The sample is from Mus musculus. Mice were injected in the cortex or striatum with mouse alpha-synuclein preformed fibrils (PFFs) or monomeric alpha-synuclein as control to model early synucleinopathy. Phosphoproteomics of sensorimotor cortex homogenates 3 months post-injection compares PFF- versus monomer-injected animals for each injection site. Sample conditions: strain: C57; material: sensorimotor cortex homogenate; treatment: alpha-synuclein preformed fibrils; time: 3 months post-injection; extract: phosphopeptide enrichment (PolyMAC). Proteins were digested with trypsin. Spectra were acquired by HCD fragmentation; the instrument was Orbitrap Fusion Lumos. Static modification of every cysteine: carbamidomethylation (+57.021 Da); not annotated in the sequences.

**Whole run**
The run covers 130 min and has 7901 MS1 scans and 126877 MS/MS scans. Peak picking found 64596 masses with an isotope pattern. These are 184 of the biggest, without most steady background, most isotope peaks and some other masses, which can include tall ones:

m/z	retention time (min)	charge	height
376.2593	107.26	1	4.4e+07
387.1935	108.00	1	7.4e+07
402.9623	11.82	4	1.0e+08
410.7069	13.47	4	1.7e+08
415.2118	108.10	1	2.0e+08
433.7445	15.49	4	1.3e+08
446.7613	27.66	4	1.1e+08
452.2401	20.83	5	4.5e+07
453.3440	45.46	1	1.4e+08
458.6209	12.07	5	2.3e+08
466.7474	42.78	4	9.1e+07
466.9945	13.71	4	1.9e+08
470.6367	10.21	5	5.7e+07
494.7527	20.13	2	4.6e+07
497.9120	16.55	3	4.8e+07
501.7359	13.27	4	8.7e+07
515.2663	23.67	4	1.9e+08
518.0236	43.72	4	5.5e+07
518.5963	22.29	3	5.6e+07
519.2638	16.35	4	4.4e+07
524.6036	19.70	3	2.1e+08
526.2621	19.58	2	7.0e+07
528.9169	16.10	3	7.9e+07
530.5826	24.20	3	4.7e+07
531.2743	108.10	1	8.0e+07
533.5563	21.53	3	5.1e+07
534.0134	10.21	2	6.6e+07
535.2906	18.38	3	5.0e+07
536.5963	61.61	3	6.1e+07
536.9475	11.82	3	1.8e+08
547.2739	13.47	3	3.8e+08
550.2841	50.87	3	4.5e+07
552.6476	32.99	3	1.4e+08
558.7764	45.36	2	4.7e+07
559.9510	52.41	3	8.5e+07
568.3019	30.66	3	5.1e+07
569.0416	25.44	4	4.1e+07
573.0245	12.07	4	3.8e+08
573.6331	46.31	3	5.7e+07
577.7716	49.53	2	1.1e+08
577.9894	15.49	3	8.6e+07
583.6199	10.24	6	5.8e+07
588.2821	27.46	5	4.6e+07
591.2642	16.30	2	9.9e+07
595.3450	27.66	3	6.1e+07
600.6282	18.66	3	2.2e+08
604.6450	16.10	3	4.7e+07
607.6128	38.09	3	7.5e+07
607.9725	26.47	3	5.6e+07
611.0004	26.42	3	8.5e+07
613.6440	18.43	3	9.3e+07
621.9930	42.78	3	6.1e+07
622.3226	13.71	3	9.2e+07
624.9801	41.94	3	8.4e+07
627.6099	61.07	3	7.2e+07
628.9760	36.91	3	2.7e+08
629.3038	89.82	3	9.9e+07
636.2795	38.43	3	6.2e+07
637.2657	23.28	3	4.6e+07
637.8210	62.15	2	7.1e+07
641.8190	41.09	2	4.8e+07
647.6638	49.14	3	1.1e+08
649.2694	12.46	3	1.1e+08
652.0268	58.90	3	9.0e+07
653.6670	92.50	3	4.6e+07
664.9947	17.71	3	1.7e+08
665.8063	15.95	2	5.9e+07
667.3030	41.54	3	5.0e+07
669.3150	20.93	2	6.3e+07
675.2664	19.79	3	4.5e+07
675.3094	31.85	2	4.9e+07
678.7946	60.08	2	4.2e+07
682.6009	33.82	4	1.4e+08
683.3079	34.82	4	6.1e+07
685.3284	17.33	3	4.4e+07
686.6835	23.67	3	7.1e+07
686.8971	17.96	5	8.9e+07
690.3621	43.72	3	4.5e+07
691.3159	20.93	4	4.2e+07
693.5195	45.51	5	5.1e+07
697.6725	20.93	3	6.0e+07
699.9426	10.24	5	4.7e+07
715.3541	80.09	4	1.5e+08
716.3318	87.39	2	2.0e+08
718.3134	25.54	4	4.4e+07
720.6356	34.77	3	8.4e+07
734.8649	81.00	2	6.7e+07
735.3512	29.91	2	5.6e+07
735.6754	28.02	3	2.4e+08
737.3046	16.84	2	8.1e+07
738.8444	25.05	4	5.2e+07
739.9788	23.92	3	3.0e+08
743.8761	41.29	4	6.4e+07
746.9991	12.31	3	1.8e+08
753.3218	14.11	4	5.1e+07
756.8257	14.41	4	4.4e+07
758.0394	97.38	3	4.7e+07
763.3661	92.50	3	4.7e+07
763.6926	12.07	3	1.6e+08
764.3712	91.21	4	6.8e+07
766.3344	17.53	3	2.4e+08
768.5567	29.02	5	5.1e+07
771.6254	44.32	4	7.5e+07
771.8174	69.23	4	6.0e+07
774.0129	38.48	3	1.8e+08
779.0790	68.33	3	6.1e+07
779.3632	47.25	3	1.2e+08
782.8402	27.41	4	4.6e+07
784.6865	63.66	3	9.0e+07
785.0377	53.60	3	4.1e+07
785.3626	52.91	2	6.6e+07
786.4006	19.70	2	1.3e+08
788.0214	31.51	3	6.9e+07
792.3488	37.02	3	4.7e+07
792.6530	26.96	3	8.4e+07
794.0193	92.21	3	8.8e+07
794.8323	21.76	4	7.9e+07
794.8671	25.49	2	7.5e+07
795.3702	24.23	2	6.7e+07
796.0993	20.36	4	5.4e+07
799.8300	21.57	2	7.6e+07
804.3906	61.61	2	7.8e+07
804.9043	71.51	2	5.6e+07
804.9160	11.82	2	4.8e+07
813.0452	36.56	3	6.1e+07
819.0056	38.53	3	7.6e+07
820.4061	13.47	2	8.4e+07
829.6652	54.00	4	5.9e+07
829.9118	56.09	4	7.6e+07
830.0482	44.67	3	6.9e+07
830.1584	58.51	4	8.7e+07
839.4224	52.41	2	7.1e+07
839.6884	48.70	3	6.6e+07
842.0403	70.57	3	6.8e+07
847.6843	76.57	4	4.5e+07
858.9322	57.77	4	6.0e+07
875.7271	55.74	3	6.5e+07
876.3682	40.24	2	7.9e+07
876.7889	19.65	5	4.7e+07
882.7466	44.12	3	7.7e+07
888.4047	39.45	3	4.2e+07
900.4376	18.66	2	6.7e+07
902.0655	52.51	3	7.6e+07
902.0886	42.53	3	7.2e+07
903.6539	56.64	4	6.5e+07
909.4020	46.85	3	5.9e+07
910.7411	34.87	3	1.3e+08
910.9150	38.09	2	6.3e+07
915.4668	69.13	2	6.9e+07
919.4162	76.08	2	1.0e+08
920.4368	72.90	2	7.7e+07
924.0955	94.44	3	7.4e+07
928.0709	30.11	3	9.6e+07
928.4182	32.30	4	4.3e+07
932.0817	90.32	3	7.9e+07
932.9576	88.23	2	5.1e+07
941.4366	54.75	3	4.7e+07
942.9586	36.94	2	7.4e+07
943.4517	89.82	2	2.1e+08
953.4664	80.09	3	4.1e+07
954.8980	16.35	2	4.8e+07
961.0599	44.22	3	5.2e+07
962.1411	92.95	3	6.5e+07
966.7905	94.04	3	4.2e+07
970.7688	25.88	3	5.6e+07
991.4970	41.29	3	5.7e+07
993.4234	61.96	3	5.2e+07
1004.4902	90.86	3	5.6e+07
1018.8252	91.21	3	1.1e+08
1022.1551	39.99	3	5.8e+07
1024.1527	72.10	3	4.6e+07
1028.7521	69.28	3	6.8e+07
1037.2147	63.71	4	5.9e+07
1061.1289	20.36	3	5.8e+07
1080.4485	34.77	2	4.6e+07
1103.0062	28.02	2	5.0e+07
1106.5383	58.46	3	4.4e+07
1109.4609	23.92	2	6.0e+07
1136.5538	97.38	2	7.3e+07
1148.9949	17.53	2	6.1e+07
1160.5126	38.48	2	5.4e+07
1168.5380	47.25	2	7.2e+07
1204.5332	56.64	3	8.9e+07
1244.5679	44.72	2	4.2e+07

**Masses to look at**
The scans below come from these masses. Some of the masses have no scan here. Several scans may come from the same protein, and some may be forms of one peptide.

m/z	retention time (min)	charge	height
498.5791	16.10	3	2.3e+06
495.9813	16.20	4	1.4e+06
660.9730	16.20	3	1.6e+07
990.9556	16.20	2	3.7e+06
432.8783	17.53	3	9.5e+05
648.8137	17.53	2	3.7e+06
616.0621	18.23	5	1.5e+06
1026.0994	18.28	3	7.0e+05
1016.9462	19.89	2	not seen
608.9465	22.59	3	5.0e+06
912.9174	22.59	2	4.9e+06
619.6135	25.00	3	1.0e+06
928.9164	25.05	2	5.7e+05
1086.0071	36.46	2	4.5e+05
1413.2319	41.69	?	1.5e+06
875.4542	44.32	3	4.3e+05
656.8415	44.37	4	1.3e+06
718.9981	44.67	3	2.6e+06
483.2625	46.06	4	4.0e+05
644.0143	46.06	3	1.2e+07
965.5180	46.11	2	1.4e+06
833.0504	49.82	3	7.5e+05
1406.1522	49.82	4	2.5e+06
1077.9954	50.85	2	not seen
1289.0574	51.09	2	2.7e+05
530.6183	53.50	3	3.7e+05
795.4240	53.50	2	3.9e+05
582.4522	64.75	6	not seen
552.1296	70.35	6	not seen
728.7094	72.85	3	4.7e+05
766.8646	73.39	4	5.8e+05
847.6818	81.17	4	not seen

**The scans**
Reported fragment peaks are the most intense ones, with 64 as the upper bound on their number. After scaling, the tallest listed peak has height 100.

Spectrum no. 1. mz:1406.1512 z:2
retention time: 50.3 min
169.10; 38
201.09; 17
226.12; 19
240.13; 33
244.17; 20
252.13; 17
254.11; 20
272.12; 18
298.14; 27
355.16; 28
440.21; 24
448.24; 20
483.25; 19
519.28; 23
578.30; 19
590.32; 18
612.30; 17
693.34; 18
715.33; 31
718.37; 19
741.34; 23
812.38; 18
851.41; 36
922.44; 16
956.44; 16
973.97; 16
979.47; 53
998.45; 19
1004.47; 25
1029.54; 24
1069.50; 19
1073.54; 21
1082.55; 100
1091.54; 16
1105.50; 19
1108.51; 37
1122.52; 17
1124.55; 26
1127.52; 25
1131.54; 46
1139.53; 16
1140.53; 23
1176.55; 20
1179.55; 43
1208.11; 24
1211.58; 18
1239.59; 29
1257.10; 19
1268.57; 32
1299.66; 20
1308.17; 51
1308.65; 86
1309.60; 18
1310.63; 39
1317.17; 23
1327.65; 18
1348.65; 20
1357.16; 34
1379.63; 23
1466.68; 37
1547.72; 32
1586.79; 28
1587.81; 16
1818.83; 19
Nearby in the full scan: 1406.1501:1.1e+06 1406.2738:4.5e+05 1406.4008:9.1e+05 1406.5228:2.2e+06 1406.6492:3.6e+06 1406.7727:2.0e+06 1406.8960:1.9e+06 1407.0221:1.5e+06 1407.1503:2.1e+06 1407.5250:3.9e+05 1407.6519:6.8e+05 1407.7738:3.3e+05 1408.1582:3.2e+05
Possible identities: {"T(ph)VPATPPRTGS(ph)PLTVATGNDQAATEAK": 0.80, "TVPAT(ph)PPRTGS(ph)PLTVATGNDQAATEAK": 0.05}
Source protein: SH3-containing GRB2-like protein 3-interacting protein 1 (Sgip1, Q8VD37)
What each peak is (best match):
* 448.24 = y4
* 519.28 = y5
* 590.32 = y6
* 718.37 = y7
* 956.44 = y19²⁺
* 1004.47 = y10
* 1082.55 = y22-H3PO4²⁺
* 1105.50 = y11
* 1122.52 = y22-H2O²⁺
* 1127.52 = b11-H3PO4
* 1131.54 = y22²⁺
* 1176.55 = y12
* 1257.10 = y25-H2O²⁺
* 1357.16 = precursor-H3PO4²⁺
* 1586.79 = y16

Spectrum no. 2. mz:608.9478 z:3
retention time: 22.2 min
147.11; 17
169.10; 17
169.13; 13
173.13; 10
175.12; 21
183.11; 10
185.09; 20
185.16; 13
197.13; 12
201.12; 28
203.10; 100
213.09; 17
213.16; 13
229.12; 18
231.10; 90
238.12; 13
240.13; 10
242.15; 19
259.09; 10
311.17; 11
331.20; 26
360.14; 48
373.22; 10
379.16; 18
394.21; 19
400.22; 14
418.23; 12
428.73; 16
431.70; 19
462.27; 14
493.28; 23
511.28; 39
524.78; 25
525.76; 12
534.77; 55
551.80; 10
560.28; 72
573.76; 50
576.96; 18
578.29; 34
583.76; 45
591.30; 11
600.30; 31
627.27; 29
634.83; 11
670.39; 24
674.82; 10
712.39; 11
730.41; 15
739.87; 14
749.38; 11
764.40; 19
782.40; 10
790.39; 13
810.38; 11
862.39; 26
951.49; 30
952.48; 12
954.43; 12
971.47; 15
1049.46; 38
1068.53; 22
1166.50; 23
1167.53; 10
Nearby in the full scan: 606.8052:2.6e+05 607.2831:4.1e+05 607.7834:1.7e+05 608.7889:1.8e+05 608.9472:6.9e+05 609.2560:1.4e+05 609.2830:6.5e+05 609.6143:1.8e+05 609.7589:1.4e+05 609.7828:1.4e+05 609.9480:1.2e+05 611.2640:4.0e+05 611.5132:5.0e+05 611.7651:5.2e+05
Possible identities: {"TEEVLSPDGS(ph)PSKSPSK": 0.85, "TEEVLSPDGSPS(ph)KSPSK": 0.05, "TEEVLSPDGSPSKS(ph)PSK": 0.05}
Source protein: Gamma-adducin (Add3, Q9QYB5)
What each peak is (best match):
* 147.11 = y1
* 173.13 = int. LS-CO
* 183.11 = int. LS-H2O
* 185.09 = int. SP
* 185.16 = int. VL-CO
* 201.12 = int. LS
* 203.10 = a2
* 213.09 = b2-H2O
* 213.16 = int. VL
* 229.12 = int. EV
* 231.10 = b2
* 259.09 = int. EE
* 331.20 = y3
* 360.14 = b3
* 400.22 = y4-H2O
* 418.23 = y4
* 428.73 = y9-H3PO4²⁺
* 534.77 = y11-H3PO4²⁺
* 578.29 = y12-H3PO4²⁺
* 583.76 = y11²⁺
* 627.27 = y12²⁺
* 634.83 = y13-H3PO4²⁺
* 674.82 = y13-H2O²⁺
* 730.41 = y7
* 862.39 = y16²⁺
* 954.43 = y9
* 971.47 = y10-H3PO4
* 1068.53 = y11-H3PO4
* 1166.50 = y11

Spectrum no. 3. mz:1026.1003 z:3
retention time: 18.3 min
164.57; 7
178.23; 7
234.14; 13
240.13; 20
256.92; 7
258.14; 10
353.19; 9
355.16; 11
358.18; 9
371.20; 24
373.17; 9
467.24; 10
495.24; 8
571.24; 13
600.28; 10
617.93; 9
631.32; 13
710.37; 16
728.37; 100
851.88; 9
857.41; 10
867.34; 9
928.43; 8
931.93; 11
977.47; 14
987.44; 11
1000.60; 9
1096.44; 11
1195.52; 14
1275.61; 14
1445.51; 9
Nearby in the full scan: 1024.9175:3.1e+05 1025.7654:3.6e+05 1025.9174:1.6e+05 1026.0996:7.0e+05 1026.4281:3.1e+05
Possible identities: {"EKDTDSTGS(ph)PDRDGMQPSPHEPPYHSK isolated at M+1": 0.45, "EKDTDS(ph)TGSPDRDGMQPSPHEPPYHSK isolated at M+1": 0.20, "EKDT(ph)DSTGSPDRDGMQPSPHEPPYHSK isolated at M+1": 0.10, "EKDTDST(ph)GSPDRDGMQPSPHEPPYHSK isolated at M+1": 0.10}
Source protein: SH3-containing GRB2-like protein 3-interacting protein 1 (Sgip1, Q8VD37)
What each peak is (best match):
* 234.14 = y2
* 240.13 = b2-H2O
* 258.14 = b2
* 353.19 = y3-H2O
* 355.16 = b3-H2O
* 358.18 = int. PPY
* 371.20 = y3
* 373.17 = b3
* 571.24 = b5-H2O
* 631.32 = y5
* 710.37 = y6-H2O
* 728.37 = y6
* 857.41 = y7
* 931.93 = y16²⁺
* 1275.61 = y11

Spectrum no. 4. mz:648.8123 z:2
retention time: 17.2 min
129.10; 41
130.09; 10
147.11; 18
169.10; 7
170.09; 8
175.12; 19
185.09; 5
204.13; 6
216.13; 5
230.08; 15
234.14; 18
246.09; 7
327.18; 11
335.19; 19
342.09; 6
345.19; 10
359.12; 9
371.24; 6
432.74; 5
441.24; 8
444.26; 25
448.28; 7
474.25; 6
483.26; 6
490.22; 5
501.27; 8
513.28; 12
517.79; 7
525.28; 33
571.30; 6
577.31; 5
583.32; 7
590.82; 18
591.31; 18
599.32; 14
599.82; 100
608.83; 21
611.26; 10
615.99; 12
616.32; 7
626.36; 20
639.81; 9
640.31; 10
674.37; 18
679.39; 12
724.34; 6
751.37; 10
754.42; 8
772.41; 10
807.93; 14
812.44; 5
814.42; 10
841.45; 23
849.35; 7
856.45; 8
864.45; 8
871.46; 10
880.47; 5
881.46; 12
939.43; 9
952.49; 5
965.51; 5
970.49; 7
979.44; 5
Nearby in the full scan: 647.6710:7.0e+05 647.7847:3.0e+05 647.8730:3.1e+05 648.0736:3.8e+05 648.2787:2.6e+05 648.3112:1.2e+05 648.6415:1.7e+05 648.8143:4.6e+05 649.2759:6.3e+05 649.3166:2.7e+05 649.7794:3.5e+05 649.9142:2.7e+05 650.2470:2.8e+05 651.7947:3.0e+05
Possible identities: {"RSTPT(ph)PELTSK": 0.85, "RST(ph)PTPELTSK": 0.10}
Source protein: SH3-containing GRB2-like protein 3-interacting protein 1 (Sgip1, Q8VD37)
What each peak is (best match):
* 129.10 = y1-H2O
* 130.09 = y1-NH3
* 147.11 = y1
* 216.13 = y2-H2O
* 234.14 = y2
* 327.18 = b3-H2O
* 335.19 = y3
* 345.19 = b3
* 432.74 = b8-H3PO4²⁺
* 441.24 = int. PELT
* 448.28 = y4
* 483.26 = b9-H3PO4²⁺
* 525.28 = b5-H3PO4
* 577.31 = y5
* 599.82 = precursor-H3PO4²⁺
* 639.81 = precursor-H2O²⁺
* 640.31 = precursor-NH3²⁺
* 674.37 = y6
* 751.37 = b7-H3PO4
* 849.35 = b7
* 864.45 = b8-H3PO4
* 965.51 = b9-H3PO4

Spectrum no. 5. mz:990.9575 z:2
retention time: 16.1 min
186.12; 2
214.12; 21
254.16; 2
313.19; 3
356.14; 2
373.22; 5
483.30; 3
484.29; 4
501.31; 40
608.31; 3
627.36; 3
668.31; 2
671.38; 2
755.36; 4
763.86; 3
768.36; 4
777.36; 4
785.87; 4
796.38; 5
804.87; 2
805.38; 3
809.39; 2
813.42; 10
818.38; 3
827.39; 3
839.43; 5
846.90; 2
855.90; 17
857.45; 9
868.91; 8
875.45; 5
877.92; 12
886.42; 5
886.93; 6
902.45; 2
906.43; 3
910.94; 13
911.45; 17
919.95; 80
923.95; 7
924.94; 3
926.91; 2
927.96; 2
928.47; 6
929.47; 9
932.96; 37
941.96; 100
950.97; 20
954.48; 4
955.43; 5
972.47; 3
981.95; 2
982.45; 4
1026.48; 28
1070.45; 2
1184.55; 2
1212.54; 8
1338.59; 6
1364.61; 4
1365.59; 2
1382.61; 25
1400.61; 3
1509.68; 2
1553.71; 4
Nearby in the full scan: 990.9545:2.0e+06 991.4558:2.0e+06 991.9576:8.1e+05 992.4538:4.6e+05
Possible identities: {"VNVPEESRN(deam)GETS(ph)PRTK": 0.90}
Source protein: Gamma-adducin (Add3, Q9QYB5)
What each peak is:
* 186.12 = a2
* 214.12 = b2
* 254.16 = int. PR
* 313.19 = b3
* 356.14 = int. PEE
* 483.30 = y4-H2O
* 484.29 = y4-NH3
* 501.31 = y4
* 608.31 = y11-H3PO4²⁺
* 668.31 = y5
* 671.38 = y6-H3PO4
* 755.36 = b7
* 785.87 = y14-H3PO4²⁺
* 818.38 = b15-H3PO4²⁺
* 857.45 = y8-H3PO4
* 868.91 = b16-H3PO4²⁺
* 911.45 = b8
* 941.96 = precursor-H3PO4²⁺
* 972.47 = y9-H3PO4
* 981.95 = precursor-H2O²⁺
* 982.45 = precursor-H2O²⁺ M+1
* 1026.48 = b9
* 1070.45 = y9
* 1184.55 = a11
* 1212.54 = b11
* 1382.61 = b13-H3PO4

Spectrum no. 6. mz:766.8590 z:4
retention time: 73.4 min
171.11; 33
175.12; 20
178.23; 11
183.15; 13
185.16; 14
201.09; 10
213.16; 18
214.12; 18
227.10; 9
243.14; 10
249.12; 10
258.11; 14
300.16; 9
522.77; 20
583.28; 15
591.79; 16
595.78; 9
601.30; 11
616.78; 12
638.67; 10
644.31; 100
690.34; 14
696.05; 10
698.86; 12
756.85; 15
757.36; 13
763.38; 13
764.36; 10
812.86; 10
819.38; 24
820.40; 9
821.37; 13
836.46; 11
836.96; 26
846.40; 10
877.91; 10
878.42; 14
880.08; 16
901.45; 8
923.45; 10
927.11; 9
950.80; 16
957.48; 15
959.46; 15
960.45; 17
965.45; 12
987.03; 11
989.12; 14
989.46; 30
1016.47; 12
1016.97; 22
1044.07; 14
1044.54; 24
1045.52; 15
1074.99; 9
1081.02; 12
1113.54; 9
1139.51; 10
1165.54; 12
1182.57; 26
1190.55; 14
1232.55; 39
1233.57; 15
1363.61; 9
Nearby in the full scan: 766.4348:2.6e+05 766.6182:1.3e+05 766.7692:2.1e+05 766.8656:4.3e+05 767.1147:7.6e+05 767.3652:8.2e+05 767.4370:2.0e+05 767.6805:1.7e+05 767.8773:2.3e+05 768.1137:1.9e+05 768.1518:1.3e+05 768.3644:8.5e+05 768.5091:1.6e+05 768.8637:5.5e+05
Possible identities: {"VAEQTFIKDDYLETLSS(ph)PKECGLGQR": 0.80, "VAEQTFIKDDYLETLS(ph)SPKECGLGQR": 0.05}
Source protein: SH3-containing GRB2-like protein 3-interacting protein 1 (Sgip1, Q8VD37)
What each peak is (best match):
* 171.11 = b2
* 175.12 = y1
* 300.16 = b3
* 522.77 = y9²⁺
* 690.34 = y6
* 756.85 = y13²⁺
* 812.86 = y14-NH3²⁺
* 819.38 = y7
* 821.37 = y14²⁺
* 877.91 = y15²⁺
* 878.42 = y15²⁺ M+1
* 959.46 = y16²⁺
* 965.45 = y24³⁺
* 989.12 = y25³⁺
* 989.46 = y25³⁺ M+1
* 1016.97 = y17²⁺
* 1044.54 = y9
* 1113.54 = y10-H3PO4

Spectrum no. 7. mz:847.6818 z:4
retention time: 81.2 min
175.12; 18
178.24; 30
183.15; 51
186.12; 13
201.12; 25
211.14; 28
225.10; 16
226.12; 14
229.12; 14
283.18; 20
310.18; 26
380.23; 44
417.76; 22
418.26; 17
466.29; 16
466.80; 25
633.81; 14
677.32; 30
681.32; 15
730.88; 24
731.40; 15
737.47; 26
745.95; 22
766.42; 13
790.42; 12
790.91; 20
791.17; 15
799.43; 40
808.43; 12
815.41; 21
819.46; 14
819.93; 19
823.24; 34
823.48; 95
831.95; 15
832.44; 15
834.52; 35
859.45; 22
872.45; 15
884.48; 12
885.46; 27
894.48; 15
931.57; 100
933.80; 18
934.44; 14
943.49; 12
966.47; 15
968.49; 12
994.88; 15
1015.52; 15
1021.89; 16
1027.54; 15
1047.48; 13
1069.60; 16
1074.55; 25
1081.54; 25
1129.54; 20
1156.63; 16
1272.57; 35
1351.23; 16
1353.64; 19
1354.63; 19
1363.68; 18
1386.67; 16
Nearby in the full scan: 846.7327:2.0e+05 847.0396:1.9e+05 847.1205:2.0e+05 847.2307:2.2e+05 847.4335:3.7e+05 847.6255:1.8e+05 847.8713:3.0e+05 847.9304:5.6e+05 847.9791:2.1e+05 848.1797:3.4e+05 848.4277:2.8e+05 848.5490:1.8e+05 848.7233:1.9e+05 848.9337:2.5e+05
Possible identities: {"LPPGKPGVGDVSRPFS(ph)PPIHSSS(ph)PPPIAPLAR": 0.20, "LPPGKPGVGDVSRPFS(ph)PPIHS(ph)SSPPPIAPLAR": 0.15, "LPPGKPGVGDVSRPFSPPIHS(ph)SS(ph)PPPIAPLAR": 0.05, "LPPGKPGVGDVSRPFS(ph)PPIHSS(ph)SPPPIAPLAR": 0.05}
Source protein: SH3-containing GRB2-like protein 3-interacting protein 1 (Sgip1, Q8VD37), if the peptide is right
What each peak is (best match):
* 175.12 = y1
* 183.15 = a2
* 211.14 = b2
* 283.18 = int. PGK
* 380.23 = int. PPGK
* 417.76 = y8²⁺
* 466.29 = y9²⁺
* 737.47 = y7
* 834.52 = y8
* 884.48 = b18-H3PO4²⁺
* 931.57 = y9
* 1015.52 = y19-H3PO4²⁺
* 1081.54 = y10-NH3

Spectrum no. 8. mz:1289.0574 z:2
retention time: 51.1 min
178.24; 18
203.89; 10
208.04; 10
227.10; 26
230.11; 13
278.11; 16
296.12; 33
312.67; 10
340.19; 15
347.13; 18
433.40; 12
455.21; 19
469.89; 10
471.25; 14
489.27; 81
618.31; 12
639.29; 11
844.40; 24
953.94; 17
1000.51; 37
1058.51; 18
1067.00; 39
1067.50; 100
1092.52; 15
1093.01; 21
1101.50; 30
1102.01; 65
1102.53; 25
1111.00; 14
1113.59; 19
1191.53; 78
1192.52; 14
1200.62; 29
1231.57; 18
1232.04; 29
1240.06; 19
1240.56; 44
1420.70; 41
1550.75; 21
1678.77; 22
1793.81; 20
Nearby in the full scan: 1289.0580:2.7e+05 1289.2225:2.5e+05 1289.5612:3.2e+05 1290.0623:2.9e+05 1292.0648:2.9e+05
Possible identities: {"YNS(ph)PELDEEGYSIRPEEPGSTK": 0.99}
Source protein: SH3-containing GRB2-like protein 3-interacting protein 1 (Sgip1, Q8VD37)
What each peak is:
* 227.10 = int. PE
* 278.11 = b2
* 347.13 = b3-H3PO4
* 455.21 = int. PELD
* 471.25 = y5-H2O
* 489.27 = y5
* 618.31 = y6
* 844.40 = y8
* 953.94 = y17²⁺
* 1000.51 = y9
* 1067.00 = y19²⁺
* 1101.50 = y20-H3PO4²⁺
* 1102.01 = y20-H3PO4²⁺ M+1
* 1113.59 = y10
* 1200.62 = y11
* 1240.06 = precursor-H3PO4²⁺
* 1240.56 = precursor-H3PO4²⁺ M+1
* 1420.70 = y13
* 1678.77 = y15
* 1793.81 = y16

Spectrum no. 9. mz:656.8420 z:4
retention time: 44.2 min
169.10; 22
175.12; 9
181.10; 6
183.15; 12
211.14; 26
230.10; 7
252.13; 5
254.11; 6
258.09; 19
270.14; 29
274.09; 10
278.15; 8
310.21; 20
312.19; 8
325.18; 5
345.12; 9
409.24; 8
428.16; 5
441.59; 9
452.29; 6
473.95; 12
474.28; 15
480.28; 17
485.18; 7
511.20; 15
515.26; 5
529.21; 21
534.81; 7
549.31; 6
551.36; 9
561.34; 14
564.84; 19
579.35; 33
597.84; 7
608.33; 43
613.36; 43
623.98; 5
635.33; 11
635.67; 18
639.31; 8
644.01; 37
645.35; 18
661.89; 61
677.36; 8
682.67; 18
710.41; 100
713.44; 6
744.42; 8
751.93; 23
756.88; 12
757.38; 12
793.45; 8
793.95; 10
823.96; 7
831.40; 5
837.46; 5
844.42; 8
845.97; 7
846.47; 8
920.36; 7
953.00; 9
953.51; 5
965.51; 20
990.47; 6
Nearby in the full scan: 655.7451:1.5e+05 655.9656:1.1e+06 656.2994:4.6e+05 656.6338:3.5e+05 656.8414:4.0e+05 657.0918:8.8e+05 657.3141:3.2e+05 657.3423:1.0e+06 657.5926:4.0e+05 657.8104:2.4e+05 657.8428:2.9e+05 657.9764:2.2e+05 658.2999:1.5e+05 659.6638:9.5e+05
Possible identities: {"PATPLVPCSTT(ph)PPPPPPRPPSRPK": 0.85}
Source protein: SH3-containing GRB2-like protein 3-interacting protein 1 (Sgip1, Q8VD37)
What each peak is:
* 169.10 = b2
* 183.15 = int. PL-CO
* 211.14 = int. PL
* 230.10 = int. PC-CO
* 252.13 = b3-H2O
* 258.09 = int. PC
* 270.14 = b3
* 310.21 = int. PLV
* 312.19 = y8³⁺
* 345.12 = int. PCS
* 409.24 = y11³⁺
* 441.59 = y12³⁺
* 452.29 = a5
* 473.95 = y13³⁺
* 474.28 = y13³⁺ M+1
* 480.28 = b5
* 551.36 = a6
* 561.34 = b6-H2O
* 564.84 = y10²⁺
* 579.35 = b6
* 613.36 = y11²⁺
* 661.89 = y12²⁺
* 682.67 = y18³⁺
* 710.41 = y13²⁺
* 751.93 = y14-H3PO4²⁺
* 845.97 = y16-H3PO4²⁺
* 846.47 = y16-H3PO4²⁺ M+1

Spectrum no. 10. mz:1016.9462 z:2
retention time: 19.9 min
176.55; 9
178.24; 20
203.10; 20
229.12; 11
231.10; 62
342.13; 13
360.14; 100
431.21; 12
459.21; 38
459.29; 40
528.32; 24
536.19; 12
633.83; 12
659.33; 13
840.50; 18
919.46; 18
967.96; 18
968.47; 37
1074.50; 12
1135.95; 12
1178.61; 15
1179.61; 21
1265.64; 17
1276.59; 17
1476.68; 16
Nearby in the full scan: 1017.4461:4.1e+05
Possible identities: {"TEEVLSPDGS(ph)PSKS(ph)PSKK": 0.85}
Source protein: Gamma-adducin (Add3, Q9QYB5)
What each peak is:
* 203.10 = a2
* 229.12 = int. EV
* 231.10 = b2
* 342.13 = b3-H2O
* 360.14 = b3
* 431.21 = a4
* 459.21 = b4
* 459.29 = y4
* 528.32 = y5-H3PO4
* 659.33 = b6
* 840.50 = y8-H3PO4
* 967.96 = precursor-H3PO4²⁺
* 968.47 = precursor-H3PO4²⁺ M+1
* 1276.59 = y12-H3PO4

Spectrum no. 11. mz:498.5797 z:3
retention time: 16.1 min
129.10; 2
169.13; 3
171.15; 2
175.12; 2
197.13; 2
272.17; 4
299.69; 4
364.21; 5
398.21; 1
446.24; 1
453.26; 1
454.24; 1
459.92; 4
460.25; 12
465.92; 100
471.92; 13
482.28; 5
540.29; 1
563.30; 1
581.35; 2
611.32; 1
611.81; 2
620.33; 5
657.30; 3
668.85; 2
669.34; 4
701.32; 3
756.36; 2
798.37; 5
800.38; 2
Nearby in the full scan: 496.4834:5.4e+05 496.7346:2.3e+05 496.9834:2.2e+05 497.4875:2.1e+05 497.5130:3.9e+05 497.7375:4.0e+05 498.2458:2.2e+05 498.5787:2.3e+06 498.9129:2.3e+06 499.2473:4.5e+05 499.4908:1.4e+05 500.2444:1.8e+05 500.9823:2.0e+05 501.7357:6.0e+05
Possible identities: {"RNLS(ph)SEEVARPR": 0.60, "RNLSS(ph)EEVARPR": 0.40}
Source protein: SH3-containing GRB2-like protein 3-interacting protein 1 (Sgip1, Q8VD37)
What each peak is (best match):
* 175.12 = y1
* 272.17 = y2
* 299.69 = y5²⁺
* 364.21 = y6²⁺
* 453.26 = b4-H3PO4
* 465.92 = precursor-H3PO4³⁺
* 482.28 = y4-NH3
* 540.29 = b5-H3PO4
* 563.30 = y10-H3PO4²⁺
* 581.35 = y5-NH3
* 611.32 = b11-H3PO4²⁺
* 620.33 = y11-H3PO4²⁺
* 669.34 = b6-H3PO4
* 798.37 = b7-H3PO4

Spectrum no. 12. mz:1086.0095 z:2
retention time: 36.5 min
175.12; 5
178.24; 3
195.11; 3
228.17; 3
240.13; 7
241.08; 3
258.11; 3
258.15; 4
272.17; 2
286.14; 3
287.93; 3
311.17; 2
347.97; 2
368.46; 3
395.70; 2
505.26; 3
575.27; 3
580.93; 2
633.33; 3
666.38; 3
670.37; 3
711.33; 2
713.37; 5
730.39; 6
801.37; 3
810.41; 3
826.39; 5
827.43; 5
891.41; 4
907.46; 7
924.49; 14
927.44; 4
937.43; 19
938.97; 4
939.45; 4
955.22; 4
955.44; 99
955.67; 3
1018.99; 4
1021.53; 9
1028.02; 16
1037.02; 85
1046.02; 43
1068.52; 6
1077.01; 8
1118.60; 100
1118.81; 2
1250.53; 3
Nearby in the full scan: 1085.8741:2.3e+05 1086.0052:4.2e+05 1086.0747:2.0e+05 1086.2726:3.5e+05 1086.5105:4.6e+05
Possible identities: {"ECGLGQRAT(ph)PPPPPPPTYR": 0.90}
Source protein: SH3-containing GRB2-like protein 3-interacting protein 1 (Sgip1, Q8VD37)
What each peak is:
* 175.12 = y1
* 195.11 = int. PP
* 575.27 = b11-H3PO4²⁺
* 633.33 = y5
* 713.37 = y6-NH3
* 730.39 = y6
* 801.37 = b7
* 810.41 = y7-NH3
* 827.43 = y7
* 907.46 = y8-NH3
* 924.49 = y8
* 955.44 = b9-H3PO4
* 1021.53 = y9
* 1037.02 = precursor-H3PO4²⁺
* 1077.01 = precursor-H2O²⁺
* 1118.60 = y10

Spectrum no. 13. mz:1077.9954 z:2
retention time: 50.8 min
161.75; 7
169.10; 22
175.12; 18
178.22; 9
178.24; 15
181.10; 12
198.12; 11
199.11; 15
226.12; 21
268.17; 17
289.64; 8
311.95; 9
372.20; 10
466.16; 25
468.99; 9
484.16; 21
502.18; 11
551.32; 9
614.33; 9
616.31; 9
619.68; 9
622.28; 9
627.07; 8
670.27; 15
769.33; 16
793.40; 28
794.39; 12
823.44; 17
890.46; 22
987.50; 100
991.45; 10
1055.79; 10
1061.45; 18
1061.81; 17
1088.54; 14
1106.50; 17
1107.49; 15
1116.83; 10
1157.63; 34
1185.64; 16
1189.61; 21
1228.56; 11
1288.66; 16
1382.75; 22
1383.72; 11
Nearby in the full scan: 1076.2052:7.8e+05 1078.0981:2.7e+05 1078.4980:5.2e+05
Possible identities: {"(ac)-SSDTS(ph)PAVVTTPPPPSMPHK": 0.45, "(ac)-S(ph)SDTSPAVVTTPPPPSMPHK": 0.30, "(ac)-SS(ph)DTSPAVVTTPPPPSMPHK": 0.10, "(ac)-SSDT(ph)SPAVVTTPPPPSMPHK": 0.05}
Source protein: Gamma-adducin (Add3, Q9QYB5)
What each peak is (best match):
* 268.17 = int. PAV
* 502.18 = b5-H3PO4
* 670.27 = b7-H3PO4
* 769.33 = b8-H3PO4
* 793.40 = y7
* 890.46 = y8
* 987.50 = y9
* 1088.54 = y10
* 1189.61 = y11
* 1288.66 = y12

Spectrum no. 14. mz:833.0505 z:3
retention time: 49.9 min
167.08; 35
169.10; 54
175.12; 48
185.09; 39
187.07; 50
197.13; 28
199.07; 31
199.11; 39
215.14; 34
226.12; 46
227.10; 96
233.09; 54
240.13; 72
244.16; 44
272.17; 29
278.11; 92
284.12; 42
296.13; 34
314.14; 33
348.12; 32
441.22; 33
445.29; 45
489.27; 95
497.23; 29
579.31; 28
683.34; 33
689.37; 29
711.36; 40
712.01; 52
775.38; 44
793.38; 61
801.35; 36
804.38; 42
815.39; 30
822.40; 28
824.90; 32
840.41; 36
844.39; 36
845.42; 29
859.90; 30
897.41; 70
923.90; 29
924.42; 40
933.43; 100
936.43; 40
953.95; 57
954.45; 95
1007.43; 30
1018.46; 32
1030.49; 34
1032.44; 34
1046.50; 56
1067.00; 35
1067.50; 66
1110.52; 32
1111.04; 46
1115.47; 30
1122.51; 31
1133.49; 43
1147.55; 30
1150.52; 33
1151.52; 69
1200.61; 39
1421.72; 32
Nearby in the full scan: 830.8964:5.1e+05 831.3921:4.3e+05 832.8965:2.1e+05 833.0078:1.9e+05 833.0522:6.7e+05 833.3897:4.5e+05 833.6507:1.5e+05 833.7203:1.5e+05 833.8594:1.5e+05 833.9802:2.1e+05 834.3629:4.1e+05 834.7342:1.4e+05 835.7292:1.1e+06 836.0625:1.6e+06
Against scan 8, this peptide measures about 79.97 Da lighter. Shared peaks include that scan's b2, y5, y8, y11, y17²⁺ and y19²⁺.
Possible identities: {"YNSPELDEEGYSIRPEEPGSTK": 0.90}
Source protein: SH3-containing GRB2-like protein 3-interacting protein 1 (Sgip1, Q8VD37)
What each peak is:
* 278.11 = b2
* 284.12 = int. EPG
* 296.13 = int. SPE-H2O
* 314.14 = int. SPE
* 348.12 = b3-NH3
* 489.27 = y5
* 775.38 = y14²⁺
* 801.35 = b7-H2O
* 844.39 = y8
* 897.41 = y16²⁺
* 953.95 = y17²⁺
* 954.45 = y17²⁺ M+1
* 1018.46 = y18²⁺
* 1067.00 = y19²⁺
* 1067.50 = y19²⁺ M+1
* 1110.52 = y20²⁺
* 1200.61 = y11

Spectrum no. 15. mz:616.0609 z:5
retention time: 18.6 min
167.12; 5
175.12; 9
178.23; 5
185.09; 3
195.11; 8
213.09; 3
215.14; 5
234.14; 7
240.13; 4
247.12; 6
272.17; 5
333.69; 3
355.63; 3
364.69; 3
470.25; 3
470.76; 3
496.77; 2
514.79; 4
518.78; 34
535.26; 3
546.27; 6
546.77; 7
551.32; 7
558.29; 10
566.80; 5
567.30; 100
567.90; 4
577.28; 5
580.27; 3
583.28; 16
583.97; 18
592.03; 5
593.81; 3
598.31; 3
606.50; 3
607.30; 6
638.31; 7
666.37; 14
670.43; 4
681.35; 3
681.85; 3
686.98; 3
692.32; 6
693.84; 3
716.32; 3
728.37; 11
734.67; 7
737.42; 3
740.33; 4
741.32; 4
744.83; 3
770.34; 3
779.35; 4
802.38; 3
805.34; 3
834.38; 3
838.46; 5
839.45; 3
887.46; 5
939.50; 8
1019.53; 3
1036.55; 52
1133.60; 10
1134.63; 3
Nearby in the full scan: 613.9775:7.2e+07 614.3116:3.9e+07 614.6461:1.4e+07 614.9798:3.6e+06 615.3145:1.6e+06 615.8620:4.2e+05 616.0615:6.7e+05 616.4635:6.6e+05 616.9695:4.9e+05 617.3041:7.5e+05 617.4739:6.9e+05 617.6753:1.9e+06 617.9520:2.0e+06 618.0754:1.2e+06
Possible identities: {"EKDTDSTGS(ph)PDRDGMQPSPHEPPYHSK isolated at M+1": 0.20, "EKDTDS(ph)TGSPDRDGMQPSPHEPPYHSK isolated at M+1": 0.05}
Source protein: SH3-containing GRB2-like protein 3-interacting protein 1 (Sgip1, Q8VD37), if the peptide is right
What each peak is (best match):
* 234.14 = y2
* 240.13 = b2-H2O
* 364.69 = y6²⁺
* 546.27 = y9²⁺
* 546.77 = y9²⁺ M+1
* 638.31 = y11²⁺
* 692.32 = y18³⁺
* 728.37 = y6

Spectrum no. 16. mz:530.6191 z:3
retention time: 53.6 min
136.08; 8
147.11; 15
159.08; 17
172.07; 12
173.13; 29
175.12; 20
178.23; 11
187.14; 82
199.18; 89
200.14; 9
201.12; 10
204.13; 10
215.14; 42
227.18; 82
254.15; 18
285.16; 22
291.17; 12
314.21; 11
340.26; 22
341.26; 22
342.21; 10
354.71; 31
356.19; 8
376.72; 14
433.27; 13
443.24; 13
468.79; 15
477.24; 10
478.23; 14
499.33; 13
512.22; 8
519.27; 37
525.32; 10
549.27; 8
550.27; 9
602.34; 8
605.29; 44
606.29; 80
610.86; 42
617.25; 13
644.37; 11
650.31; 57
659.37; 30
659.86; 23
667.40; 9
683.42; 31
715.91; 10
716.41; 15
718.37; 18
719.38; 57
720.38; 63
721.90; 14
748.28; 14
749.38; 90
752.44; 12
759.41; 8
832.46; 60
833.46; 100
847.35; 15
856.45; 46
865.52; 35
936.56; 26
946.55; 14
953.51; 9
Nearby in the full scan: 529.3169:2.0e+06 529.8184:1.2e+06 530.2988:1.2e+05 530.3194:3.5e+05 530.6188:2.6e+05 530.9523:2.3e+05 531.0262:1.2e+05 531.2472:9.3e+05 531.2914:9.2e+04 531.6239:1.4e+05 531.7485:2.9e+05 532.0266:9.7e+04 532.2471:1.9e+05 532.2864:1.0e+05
Possible identities: {"ASIGNIALS(ph)PSPVRK": 0.99}
Source protein: SH3-containing GRB2-like protein 3-interacting protein 1 (Sgip1, Q8VD37)
What each peak is:
* 147.11 = y1
* 159.08 = b2
* 254.15 = b3-H2O
* 342.21 = y6²⁺
* 376.72 = y7-H3PO4²⁺
* 433.27 = y8-H3PO4²⁺
* 468.79 = y9-H3PO4²⁺
* 499.33 = y4
* 525.32 = y10-H3PO4²⁺
* 610.86 = y12-H3PO4²⁺
* 667.40 = y13-H3PO4²⁺
* 683.42 = y6
* 752.44 = y7-H3PO4
* 865.52 = y8-H3PO4
* 936.56 = y9-H3PO4

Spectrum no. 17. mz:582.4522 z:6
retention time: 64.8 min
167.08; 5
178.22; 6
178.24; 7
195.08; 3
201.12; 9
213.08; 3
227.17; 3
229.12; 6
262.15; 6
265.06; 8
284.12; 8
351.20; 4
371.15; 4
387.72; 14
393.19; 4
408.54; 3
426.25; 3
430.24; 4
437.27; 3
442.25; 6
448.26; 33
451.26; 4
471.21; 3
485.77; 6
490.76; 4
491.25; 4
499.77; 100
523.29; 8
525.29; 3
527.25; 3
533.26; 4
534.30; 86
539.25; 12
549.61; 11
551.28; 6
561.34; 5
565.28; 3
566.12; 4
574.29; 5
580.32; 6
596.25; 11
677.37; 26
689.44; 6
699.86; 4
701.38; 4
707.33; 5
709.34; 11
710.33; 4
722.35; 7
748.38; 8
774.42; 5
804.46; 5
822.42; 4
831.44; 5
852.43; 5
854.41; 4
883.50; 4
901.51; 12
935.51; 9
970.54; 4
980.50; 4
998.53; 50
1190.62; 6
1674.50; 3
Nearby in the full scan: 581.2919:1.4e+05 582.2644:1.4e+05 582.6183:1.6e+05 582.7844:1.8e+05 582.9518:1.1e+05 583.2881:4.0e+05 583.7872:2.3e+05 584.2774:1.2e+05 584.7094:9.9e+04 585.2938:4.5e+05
Possible identities: {"EQVVTPPAASDIPADS(ph)PAPAPPGPTGSAGPPGPPGPR": 0.70, "EQVVT(ph)PPAASDIPADSPAPAPPGPTGSAGPPGPPGPR": 0.15}
Source protein: SH3-containing GRB2-like protein 3-interacting protein 1 (Sgip1, Q8VD37)
What each peak is (best match):
* 262.15 = y5²⁺
* 387.72 = y8²⁺
* 426.25 = y4
* 523.29 = y5
* 565.28 = y13-H2O²⁺
* 566.12 = precursor-H3PO4⁶⁺
* 574.29 = y13²⁺
* 580.32 = y6
* 677.37 = y7
* 699.86 = y16²⁺
* 748.38 = y17²⁺
* 774.42 = y8
* 831.44 = y9
* 980.50 = b10
* 1190.62 = b12-H2O

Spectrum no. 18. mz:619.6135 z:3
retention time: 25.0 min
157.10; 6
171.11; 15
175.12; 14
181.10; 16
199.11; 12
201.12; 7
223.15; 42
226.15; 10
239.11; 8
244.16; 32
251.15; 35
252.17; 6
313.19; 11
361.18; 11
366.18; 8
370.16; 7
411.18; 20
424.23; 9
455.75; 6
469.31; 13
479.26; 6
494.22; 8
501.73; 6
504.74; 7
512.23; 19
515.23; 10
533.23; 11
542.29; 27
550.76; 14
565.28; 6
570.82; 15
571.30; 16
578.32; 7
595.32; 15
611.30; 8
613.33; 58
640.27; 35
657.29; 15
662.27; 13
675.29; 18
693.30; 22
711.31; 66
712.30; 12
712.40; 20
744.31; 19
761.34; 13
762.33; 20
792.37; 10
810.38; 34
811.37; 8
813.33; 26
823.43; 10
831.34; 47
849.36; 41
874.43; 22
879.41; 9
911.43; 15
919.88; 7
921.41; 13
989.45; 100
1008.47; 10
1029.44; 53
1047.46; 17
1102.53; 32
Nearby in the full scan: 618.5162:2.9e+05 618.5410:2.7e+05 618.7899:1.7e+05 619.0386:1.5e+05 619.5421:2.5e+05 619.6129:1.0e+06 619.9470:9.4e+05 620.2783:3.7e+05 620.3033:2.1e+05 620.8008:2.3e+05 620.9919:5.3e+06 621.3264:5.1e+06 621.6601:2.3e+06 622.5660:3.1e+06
Possible identities: {"AAMHTYSSPTVATQS(ph)PK": 0.99}
Source protein: Probable ATP-dependent RNA helicase DDX20 (Ddx20, Q9JJY4)
What each peak is:
* 157.10 = y3-H3PO4²⁺
* 171.11 = int. VA
* 181.10 = int. PT-H2O
* 199.11 = int. PT
* 201.12 = int. TV
* 226.15 = y2-H2O
* 239.11 = int. HT
* 244.16 = y2
* 313.19 = y3-H3PO4
* 411.18 = b4
* 455.75 = y9-H3PO4²⁺
* 494.22 = b5-H2O
* 504.74 = y9²⁺
* 512.23 = b5
* 515.23 = b10-H2O²⁺
* 542.29 = y5-H3PO4
* 613.33 = y6-H3PO4
* 640.27 = y5
* 657.29 = b6-H2O
* 675.29 = b6
* 693.30 = y6-H2O
* 711.31 = y6
* 712.40 = y7-H3PO4
* 744.31 = b7-H2O
* 762.33 = b7
* 810.38 = y7
* 831.34 = b8-H2O
* 849.36 = b8
* 911.43 = y8
* 1008.47 = y9
* 1029.44 = b10-H2O
* 1047.46 = b10
Probable second peptide in the scan: HIDLVEGDEGR/2 at m/z 620.30, with y1 175.12, b2 251.15, y3 361.18, b3 366.18, b4 479.26, y5 533.23, y6 662.27, y7 761.34, y8 874.43, y9 989.45, y10 1102.53

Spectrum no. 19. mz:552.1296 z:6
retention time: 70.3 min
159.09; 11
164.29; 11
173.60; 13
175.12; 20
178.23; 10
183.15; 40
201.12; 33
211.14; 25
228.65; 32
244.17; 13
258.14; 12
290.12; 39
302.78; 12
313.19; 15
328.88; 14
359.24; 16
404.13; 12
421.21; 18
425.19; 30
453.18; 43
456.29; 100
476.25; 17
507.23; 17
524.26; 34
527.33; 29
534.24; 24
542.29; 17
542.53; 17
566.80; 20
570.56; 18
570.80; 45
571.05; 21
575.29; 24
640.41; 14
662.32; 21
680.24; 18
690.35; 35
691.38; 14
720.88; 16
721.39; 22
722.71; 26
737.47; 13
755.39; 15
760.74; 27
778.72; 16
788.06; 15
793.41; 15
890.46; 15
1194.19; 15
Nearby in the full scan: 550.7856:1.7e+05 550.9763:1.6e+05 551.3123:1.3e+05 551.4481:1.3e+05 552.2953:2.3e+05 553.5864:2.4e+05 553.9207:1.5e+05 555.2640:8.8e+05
Possible identities: {"LPPGKPGVGDVSRPFSPPIHSSS(ph)PPPIAPLAR": 0.25, "LPPGKPGVGDVSRPFS(ph)PPIHSSSPPPIAPLAR": 0.15, "LPPGKPGVGDVSRPFSPPIHSS(ph)SPPPIAPLAR": 0.10, "LPPGKPGVGDVSRPFSPPIHS(ph)SSPPPIAPLAR": 0.05}
Source protein: SH3-containing GRB2-like protein 3-interacting protein 1 (Sgip1, Q8VD37), if the peptide is right
What each peak is (best match):
* 175.12 = y1
* 183.15 = a2
* 211.14 = b2
* 228.65 = y4²⁺
* 359.24 = y3
* 456.29 = y4
* 527.33 = y5
* 640.41 = y6
* 737.47 = y7

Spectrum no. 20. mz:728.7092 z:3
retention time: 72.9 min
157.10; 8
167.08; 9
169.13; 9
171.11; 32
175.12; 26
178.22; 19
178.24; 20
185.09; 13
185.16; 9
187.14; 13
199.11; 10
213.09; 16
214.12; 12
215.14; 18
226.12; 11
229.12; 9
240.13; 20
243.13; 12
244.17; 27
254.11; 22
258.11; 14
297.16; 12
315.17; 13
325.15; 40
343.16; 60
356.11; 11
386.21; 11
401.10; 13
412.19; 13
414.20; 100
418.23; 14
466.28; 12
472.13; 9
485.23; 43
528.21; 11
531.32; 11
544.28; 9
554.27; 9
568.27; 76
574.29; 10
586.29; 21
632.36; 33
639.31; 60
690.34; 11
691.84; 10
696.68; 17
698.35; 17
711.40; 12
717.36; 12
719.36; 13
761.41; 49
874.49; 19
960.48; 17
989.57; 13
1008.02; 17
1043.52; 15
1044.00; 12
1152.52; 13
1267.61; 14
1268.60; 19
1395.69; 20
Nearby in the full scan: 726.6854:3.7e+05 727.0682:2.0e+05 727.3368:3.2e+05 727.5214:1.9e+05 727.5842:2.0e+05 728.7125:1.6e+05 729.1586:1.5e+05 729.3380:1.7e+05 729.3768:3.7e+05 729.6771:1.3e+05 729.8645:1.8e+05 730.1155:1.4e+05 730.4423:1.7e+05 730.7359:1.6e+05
Possible identities: {"VAEQTFIKDDYLETLSSPK": 0.99}
Source protein: SH3-containing GRB2-like protein 3-interacting protein 1 (Sgip1, Q8VD37)
What each peak is:
* 157.10 = y3-H2O²⁺
* 171.11 = b2
* 244.17 = y2
* 418.23 = y4
* 531.32 = y5
* 568.27 = y10-NH3²⁺
* 574.29 = b10²⁺
* 632.36 = y6
* 698.35 = y12²⁺
* 761.41 = y7
* 874.49 = y8
* 1267.61 = y11
* 1268.60 = y11 M+1
* 1395.69 = y12

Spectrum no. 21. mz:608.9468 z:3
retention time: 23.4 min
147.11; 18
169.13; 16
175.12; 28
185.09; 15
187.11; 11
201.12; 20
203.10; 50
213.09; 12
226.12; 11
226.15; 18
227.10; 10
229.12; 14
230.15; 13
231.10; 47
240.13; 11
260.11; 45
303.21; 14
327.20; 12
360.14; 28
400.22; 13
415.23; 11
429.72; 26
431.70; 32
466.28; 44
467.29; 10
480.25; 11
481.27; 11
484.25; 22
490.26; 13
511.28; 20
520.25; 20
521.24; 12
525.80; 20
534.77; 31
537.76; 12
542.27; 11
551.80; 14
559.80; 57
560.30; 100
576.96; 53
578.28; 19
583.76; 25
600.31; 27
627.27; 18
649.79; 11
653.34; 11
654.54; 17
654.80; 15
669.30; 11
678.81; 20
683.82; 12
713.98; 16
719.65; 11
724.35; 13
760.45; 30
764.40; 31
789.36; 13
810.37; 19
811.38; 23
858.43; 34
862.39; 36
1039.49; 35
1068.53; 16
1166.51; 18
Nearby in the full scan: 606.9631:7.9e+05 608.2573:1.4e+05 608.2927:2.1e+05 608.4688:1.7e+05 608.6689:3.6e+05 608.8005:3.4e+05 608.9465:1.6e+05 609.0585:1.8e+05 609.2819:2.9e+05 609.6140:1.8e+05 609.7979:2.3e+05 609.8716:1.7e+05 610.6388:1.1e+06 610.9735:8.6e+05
The same precursor as scan 2. A modification may sit on another residue here, which would move the fragments between the two sites. The peaks in common include that scan's b2, b3, y1, y11, y11²⁺, y12²⁺ and y16²⁺.
Possible identities: {"TEEVLSPDGSPSKS(ph)PSK": 0.55, "TEEVLSPDGSPSKSPS(ph)K": 0.40}
Source protein: Gamma-adducin (Add3, Q9QYB5)
What each peak is (best match):
* 147.11 = y1
* 203.10 = a2
* 213.09 = b2-H2O
* 231.10 = b2
* 360.14 = b3
* 400.22 = y4-H3PO4
* 534.77 = y11-H3PO4²⁺
* 578.28 = y12-H3PO4²⁺
* 583.76 = y11²⁺
* 627.27 = y12²⁺
* 683.82 = y13²⁺
* 724.35 = y14-H2O²⁺
* 789.36 = y15-NH3²⁺
* 810.37 = y7
* 862.39 = y16²⁺
* 1068.53 = y11-H3PO4
* 1166.51 = y11

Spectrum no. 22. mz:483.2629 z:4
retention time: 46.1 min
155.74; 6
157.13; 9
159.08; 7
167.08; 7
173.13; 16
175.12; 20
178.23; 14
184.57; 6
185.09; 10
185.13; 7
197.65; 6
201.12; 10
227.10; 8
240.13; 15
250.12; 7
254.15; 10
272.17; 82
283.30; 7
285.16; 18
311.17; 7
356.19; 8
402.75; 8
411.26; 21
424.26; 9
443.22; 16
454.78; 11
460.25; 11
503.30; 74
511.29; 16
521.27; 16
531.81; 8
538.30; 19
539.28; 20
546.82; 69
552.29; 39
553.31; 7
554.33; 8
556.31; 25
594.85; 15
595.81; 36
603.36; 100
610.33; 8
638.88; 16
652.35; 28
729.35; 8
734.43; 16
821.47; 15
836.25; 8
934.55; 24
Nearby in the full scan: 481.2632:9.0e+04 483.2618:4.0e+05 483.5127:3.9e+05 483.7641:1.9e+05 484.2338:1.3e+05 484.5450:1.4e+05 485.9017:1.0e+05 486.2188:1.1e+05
Possible identities: {"ASIGNIALSPSPVRKS(ph)PR": 0.98}
Source protein: SH3-containing GRB2-like protein 3-interacting protein 1 (Sgip1, Q8VD37)
What each peak is:
* 157.13 = int. IA-CO
* 159.08 = b2
* 167.08 = int. SP-H2O
* 173.13 = int. SI-CO
* 175.12 = y1
* 185.09 = int. SP
* 185.13 = int. IA
* 201.12 = int. SI
* 254.15 = b3-H2O
* 272.17 = y2
* 285.16 = int. IGN
* 311.17 = b4-H2O
* 356.19 = int. GNIA
* 411.26 = y7-H3PO4²⁺
* 443.22 = b5
* 454.78 = y8-H3PO4²⁺
* 460.25 = y7²⁺
* 503.30 = y9-H3PO4²⁺
* 538.30 = b6-H2O
* 539.28 = b6-NH3
* 546.82 = y10-H3PO4²⁺
* 552.29 = y9²⁺
* 556.31 = b6
* 595.81 = y10²⁺
* 603.36 = y11-H3PO4²⁺
* 610.33 = b7-NH3
* 638.88 = y12-H3PO4²⁺
* 652.35 = y11²⁺

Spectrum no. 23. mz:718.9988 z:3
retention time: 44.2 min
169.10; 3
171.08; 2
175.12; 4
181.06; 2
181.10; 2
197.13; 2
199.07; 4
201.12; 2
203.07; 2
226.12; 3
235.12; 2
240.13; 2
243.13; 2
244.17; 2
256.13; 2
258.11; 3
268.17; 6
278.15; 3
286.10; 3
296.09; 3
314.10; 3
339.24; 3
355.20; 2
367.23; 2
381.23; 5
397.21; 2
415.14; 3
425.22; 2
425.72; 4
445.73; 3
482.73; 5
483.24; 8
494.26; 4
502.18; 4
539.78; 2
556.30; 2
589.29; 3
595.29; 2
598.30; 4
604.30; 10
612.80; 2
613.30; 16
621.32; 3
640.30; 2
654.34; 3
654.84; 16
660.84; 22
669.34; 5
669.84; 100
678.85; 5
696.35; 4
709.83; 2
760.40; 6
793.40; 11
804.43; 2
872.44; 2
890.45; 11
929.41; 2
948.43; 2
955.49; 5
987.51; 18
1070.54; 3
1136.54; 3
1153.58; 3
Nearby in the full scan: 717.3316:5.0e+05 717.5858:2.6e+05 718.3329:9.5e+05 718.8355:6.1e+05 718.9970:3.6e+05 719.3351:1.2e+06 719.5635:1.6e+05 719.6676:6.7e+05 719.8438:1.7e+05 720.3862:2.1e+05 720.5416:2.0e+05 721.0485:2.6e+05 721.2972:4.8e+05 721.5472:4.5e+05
Possible identities: {"(ac)-SSDTS(ph)PAVVTTPPPPSMPHK": 0.30, "(ac)-SSDTSPAVVTT(ph)PPPPSMPHK": 0.25, "(ac)-S(ph)SDTSPAVVTTPPPPSMPHK": 0.10, "(ac)-SS(ph)DTSPAVVTTPPPPSMPHK": 0.10}
Source protein: Gamma-adducin (Add3, Q9QYB5), if the peptide is right
What each peak is (best match):
* 199.07 = b2-H2O
* 268.17 = int. PAV
* 314.10 = b3-H2O
* 367.23 = int. PAVV
* 381.23 = y3
* 397.21 = y7²⁺
* 415.14 = b4-H2O
* 445.73 = y8²⁺
* 494.26 = y9²⁺
* 502.18 = b5-H3PO4
* 696.35 = y6
* 793.40 = y7
* 872.44 = y8-H2O
* 890.45 = y8
* 987.51 = y9
* 1070.54 = y10-H2O

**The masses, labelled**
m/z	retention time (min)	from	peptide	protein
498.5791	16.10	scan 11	RNLS(ph)SEEVARPR (site uncertain)	Sgip1
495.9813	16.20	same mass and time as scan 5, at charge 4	VNVPEESRN(deam)GETS(ph)PRTK	Add3
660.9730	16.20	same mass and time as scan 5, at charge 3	VNVPEESRN(deam)GETS(ph)PRTK	Add3
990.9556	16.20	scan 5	VNVPEESRN(deam)GETS(ph)PRTK	Add3
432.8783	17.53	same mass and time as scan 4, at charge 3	RSTPT(ph)PELTSK (site uncertain)	Sgip1
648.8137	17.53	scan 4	RSTPT(ph)PELTSK (site uncertain)	Sgip1
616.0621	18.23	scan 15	EKDTDSTGS(ph)PDRDGMQPSPHEPPYHSK isolated at M+1 (only a guess)	Sgip1, if the peptide is right
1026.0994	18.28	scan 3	EKDTDSTGS(ph)PDRDGMQPSPHEPPYHSK isolated at M+1 (site uncertain)	Sgip1
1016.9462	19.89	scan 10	TEEVLSPDGS(ph)PSKS(ph)PSKK	Add3
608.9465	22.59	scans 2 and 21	TEEVLSPDGS(ph)PSKSPSK (site uncertain)	Add3
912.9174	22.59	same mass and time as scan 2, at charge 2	TEEVLSPDGS(ph)PSKSPSK (site uncertain)	Add3
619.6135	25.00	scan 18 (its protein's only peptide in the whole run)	AAMHTYSSPTVATQS(ph)PK	Ddx20 (rests on one peptide)
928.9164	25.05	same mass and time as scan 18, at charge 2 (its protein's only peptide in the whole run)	AAMHTYSSPTVATQS(ph)PK	Ddx20 (rests on one peptide)
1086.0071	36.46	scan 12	ECGLGQRAT(ph)PPPPPPPTYR	Sgip1
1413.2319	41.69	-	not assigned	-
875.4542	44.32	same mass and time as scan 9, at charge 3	PATPLVPCSTT(ph)PPPPPPRPPSRPK	Sgip1
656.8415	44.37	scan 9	PATPLVPCSTT(ph)PPPPPPRPPSRPK	Sgip1
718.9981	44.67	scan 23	(ac)-SSDTS(ph)PAVVTTPPPPSMPHK (only a guess)	Add3, if the peptide is right
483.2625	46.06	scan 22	ASIGNIALSPSPVRKS(ph)PR	Sgip1
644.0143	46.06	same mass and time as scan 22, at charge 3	ASIGNIALSPSPVRKS(ph)PR	Sgip1
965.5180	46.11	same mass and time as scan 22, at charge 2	ASIGNIALSPSPVRKS(ph)PR	Sgip1
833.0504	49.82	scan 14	YNSPELDEEGYSIRPEEPGSTK	Sgip1
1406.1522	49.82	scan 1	T(ph)VPATPPRTGS(ph)PLTVATGNDQAATEAK (site uncertain)	Sgip1
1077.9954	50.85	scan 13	(ac)-SSDTS(ph)PAVVTTPPPPSMPHK (site uncertain)	Add3
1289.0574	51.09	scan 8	YNS(ph)PELDEEGYSIRPEEPGSTK	Sgip1
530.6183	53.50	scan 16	ASIGNIALS(ph)PSPVRK	Sgip1
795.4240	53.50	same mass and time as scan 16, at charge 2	ASIGNIALS(ph)PSPVRK	Sgip1
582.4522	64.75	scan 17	EQVVTPPAASDIPADS(ph)PAPAPPGPTGSAGPPGPPGPR (site uncertain)	Sgip1
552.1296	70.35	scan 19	LPPGKPGVGDVSRPFSPPIHSSS(ph)PPPIAPLAR (only a guess)	Sgip1, if the peptide is right
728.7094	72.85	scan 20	VAEQTFIKDDYLETLSSPK	Sgip1
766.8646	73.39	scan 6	VAEQTFIKDDYLETLSS(ph)PKECGLGQR (site uncertain)	Sgip1
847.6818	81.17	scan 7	LPPGKPGVGDVSRPFS(ph)PPIHSSS(ph)PPPIAPLAR (only a guess)	Sgip1, if the peptide is right

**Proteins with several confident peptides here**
- Scans 1, 3, 4, 6, 8, 9, 11, 12, 14, 16, 17, 20 and 22: 12 peptides of SH3-containing GRB2-like protein 3-interacting protein 1 (Sgip1, Q8VD37). These scans cover residues 19-45, 76-97, 141-158, 166-188, 255-281, 331-367, 382-419 and 445-468 of its 806 residues. Scans 7, 15 and 19 may belong here too.
- Scans 2, 5, 10, 13 and 21: 4 peptides of Gamma-adducin (Add3, Q9QYB5). These scans cover residues 2-21, 449-465 and 668-685 of its 706 residues. Scan 23 may belong here too.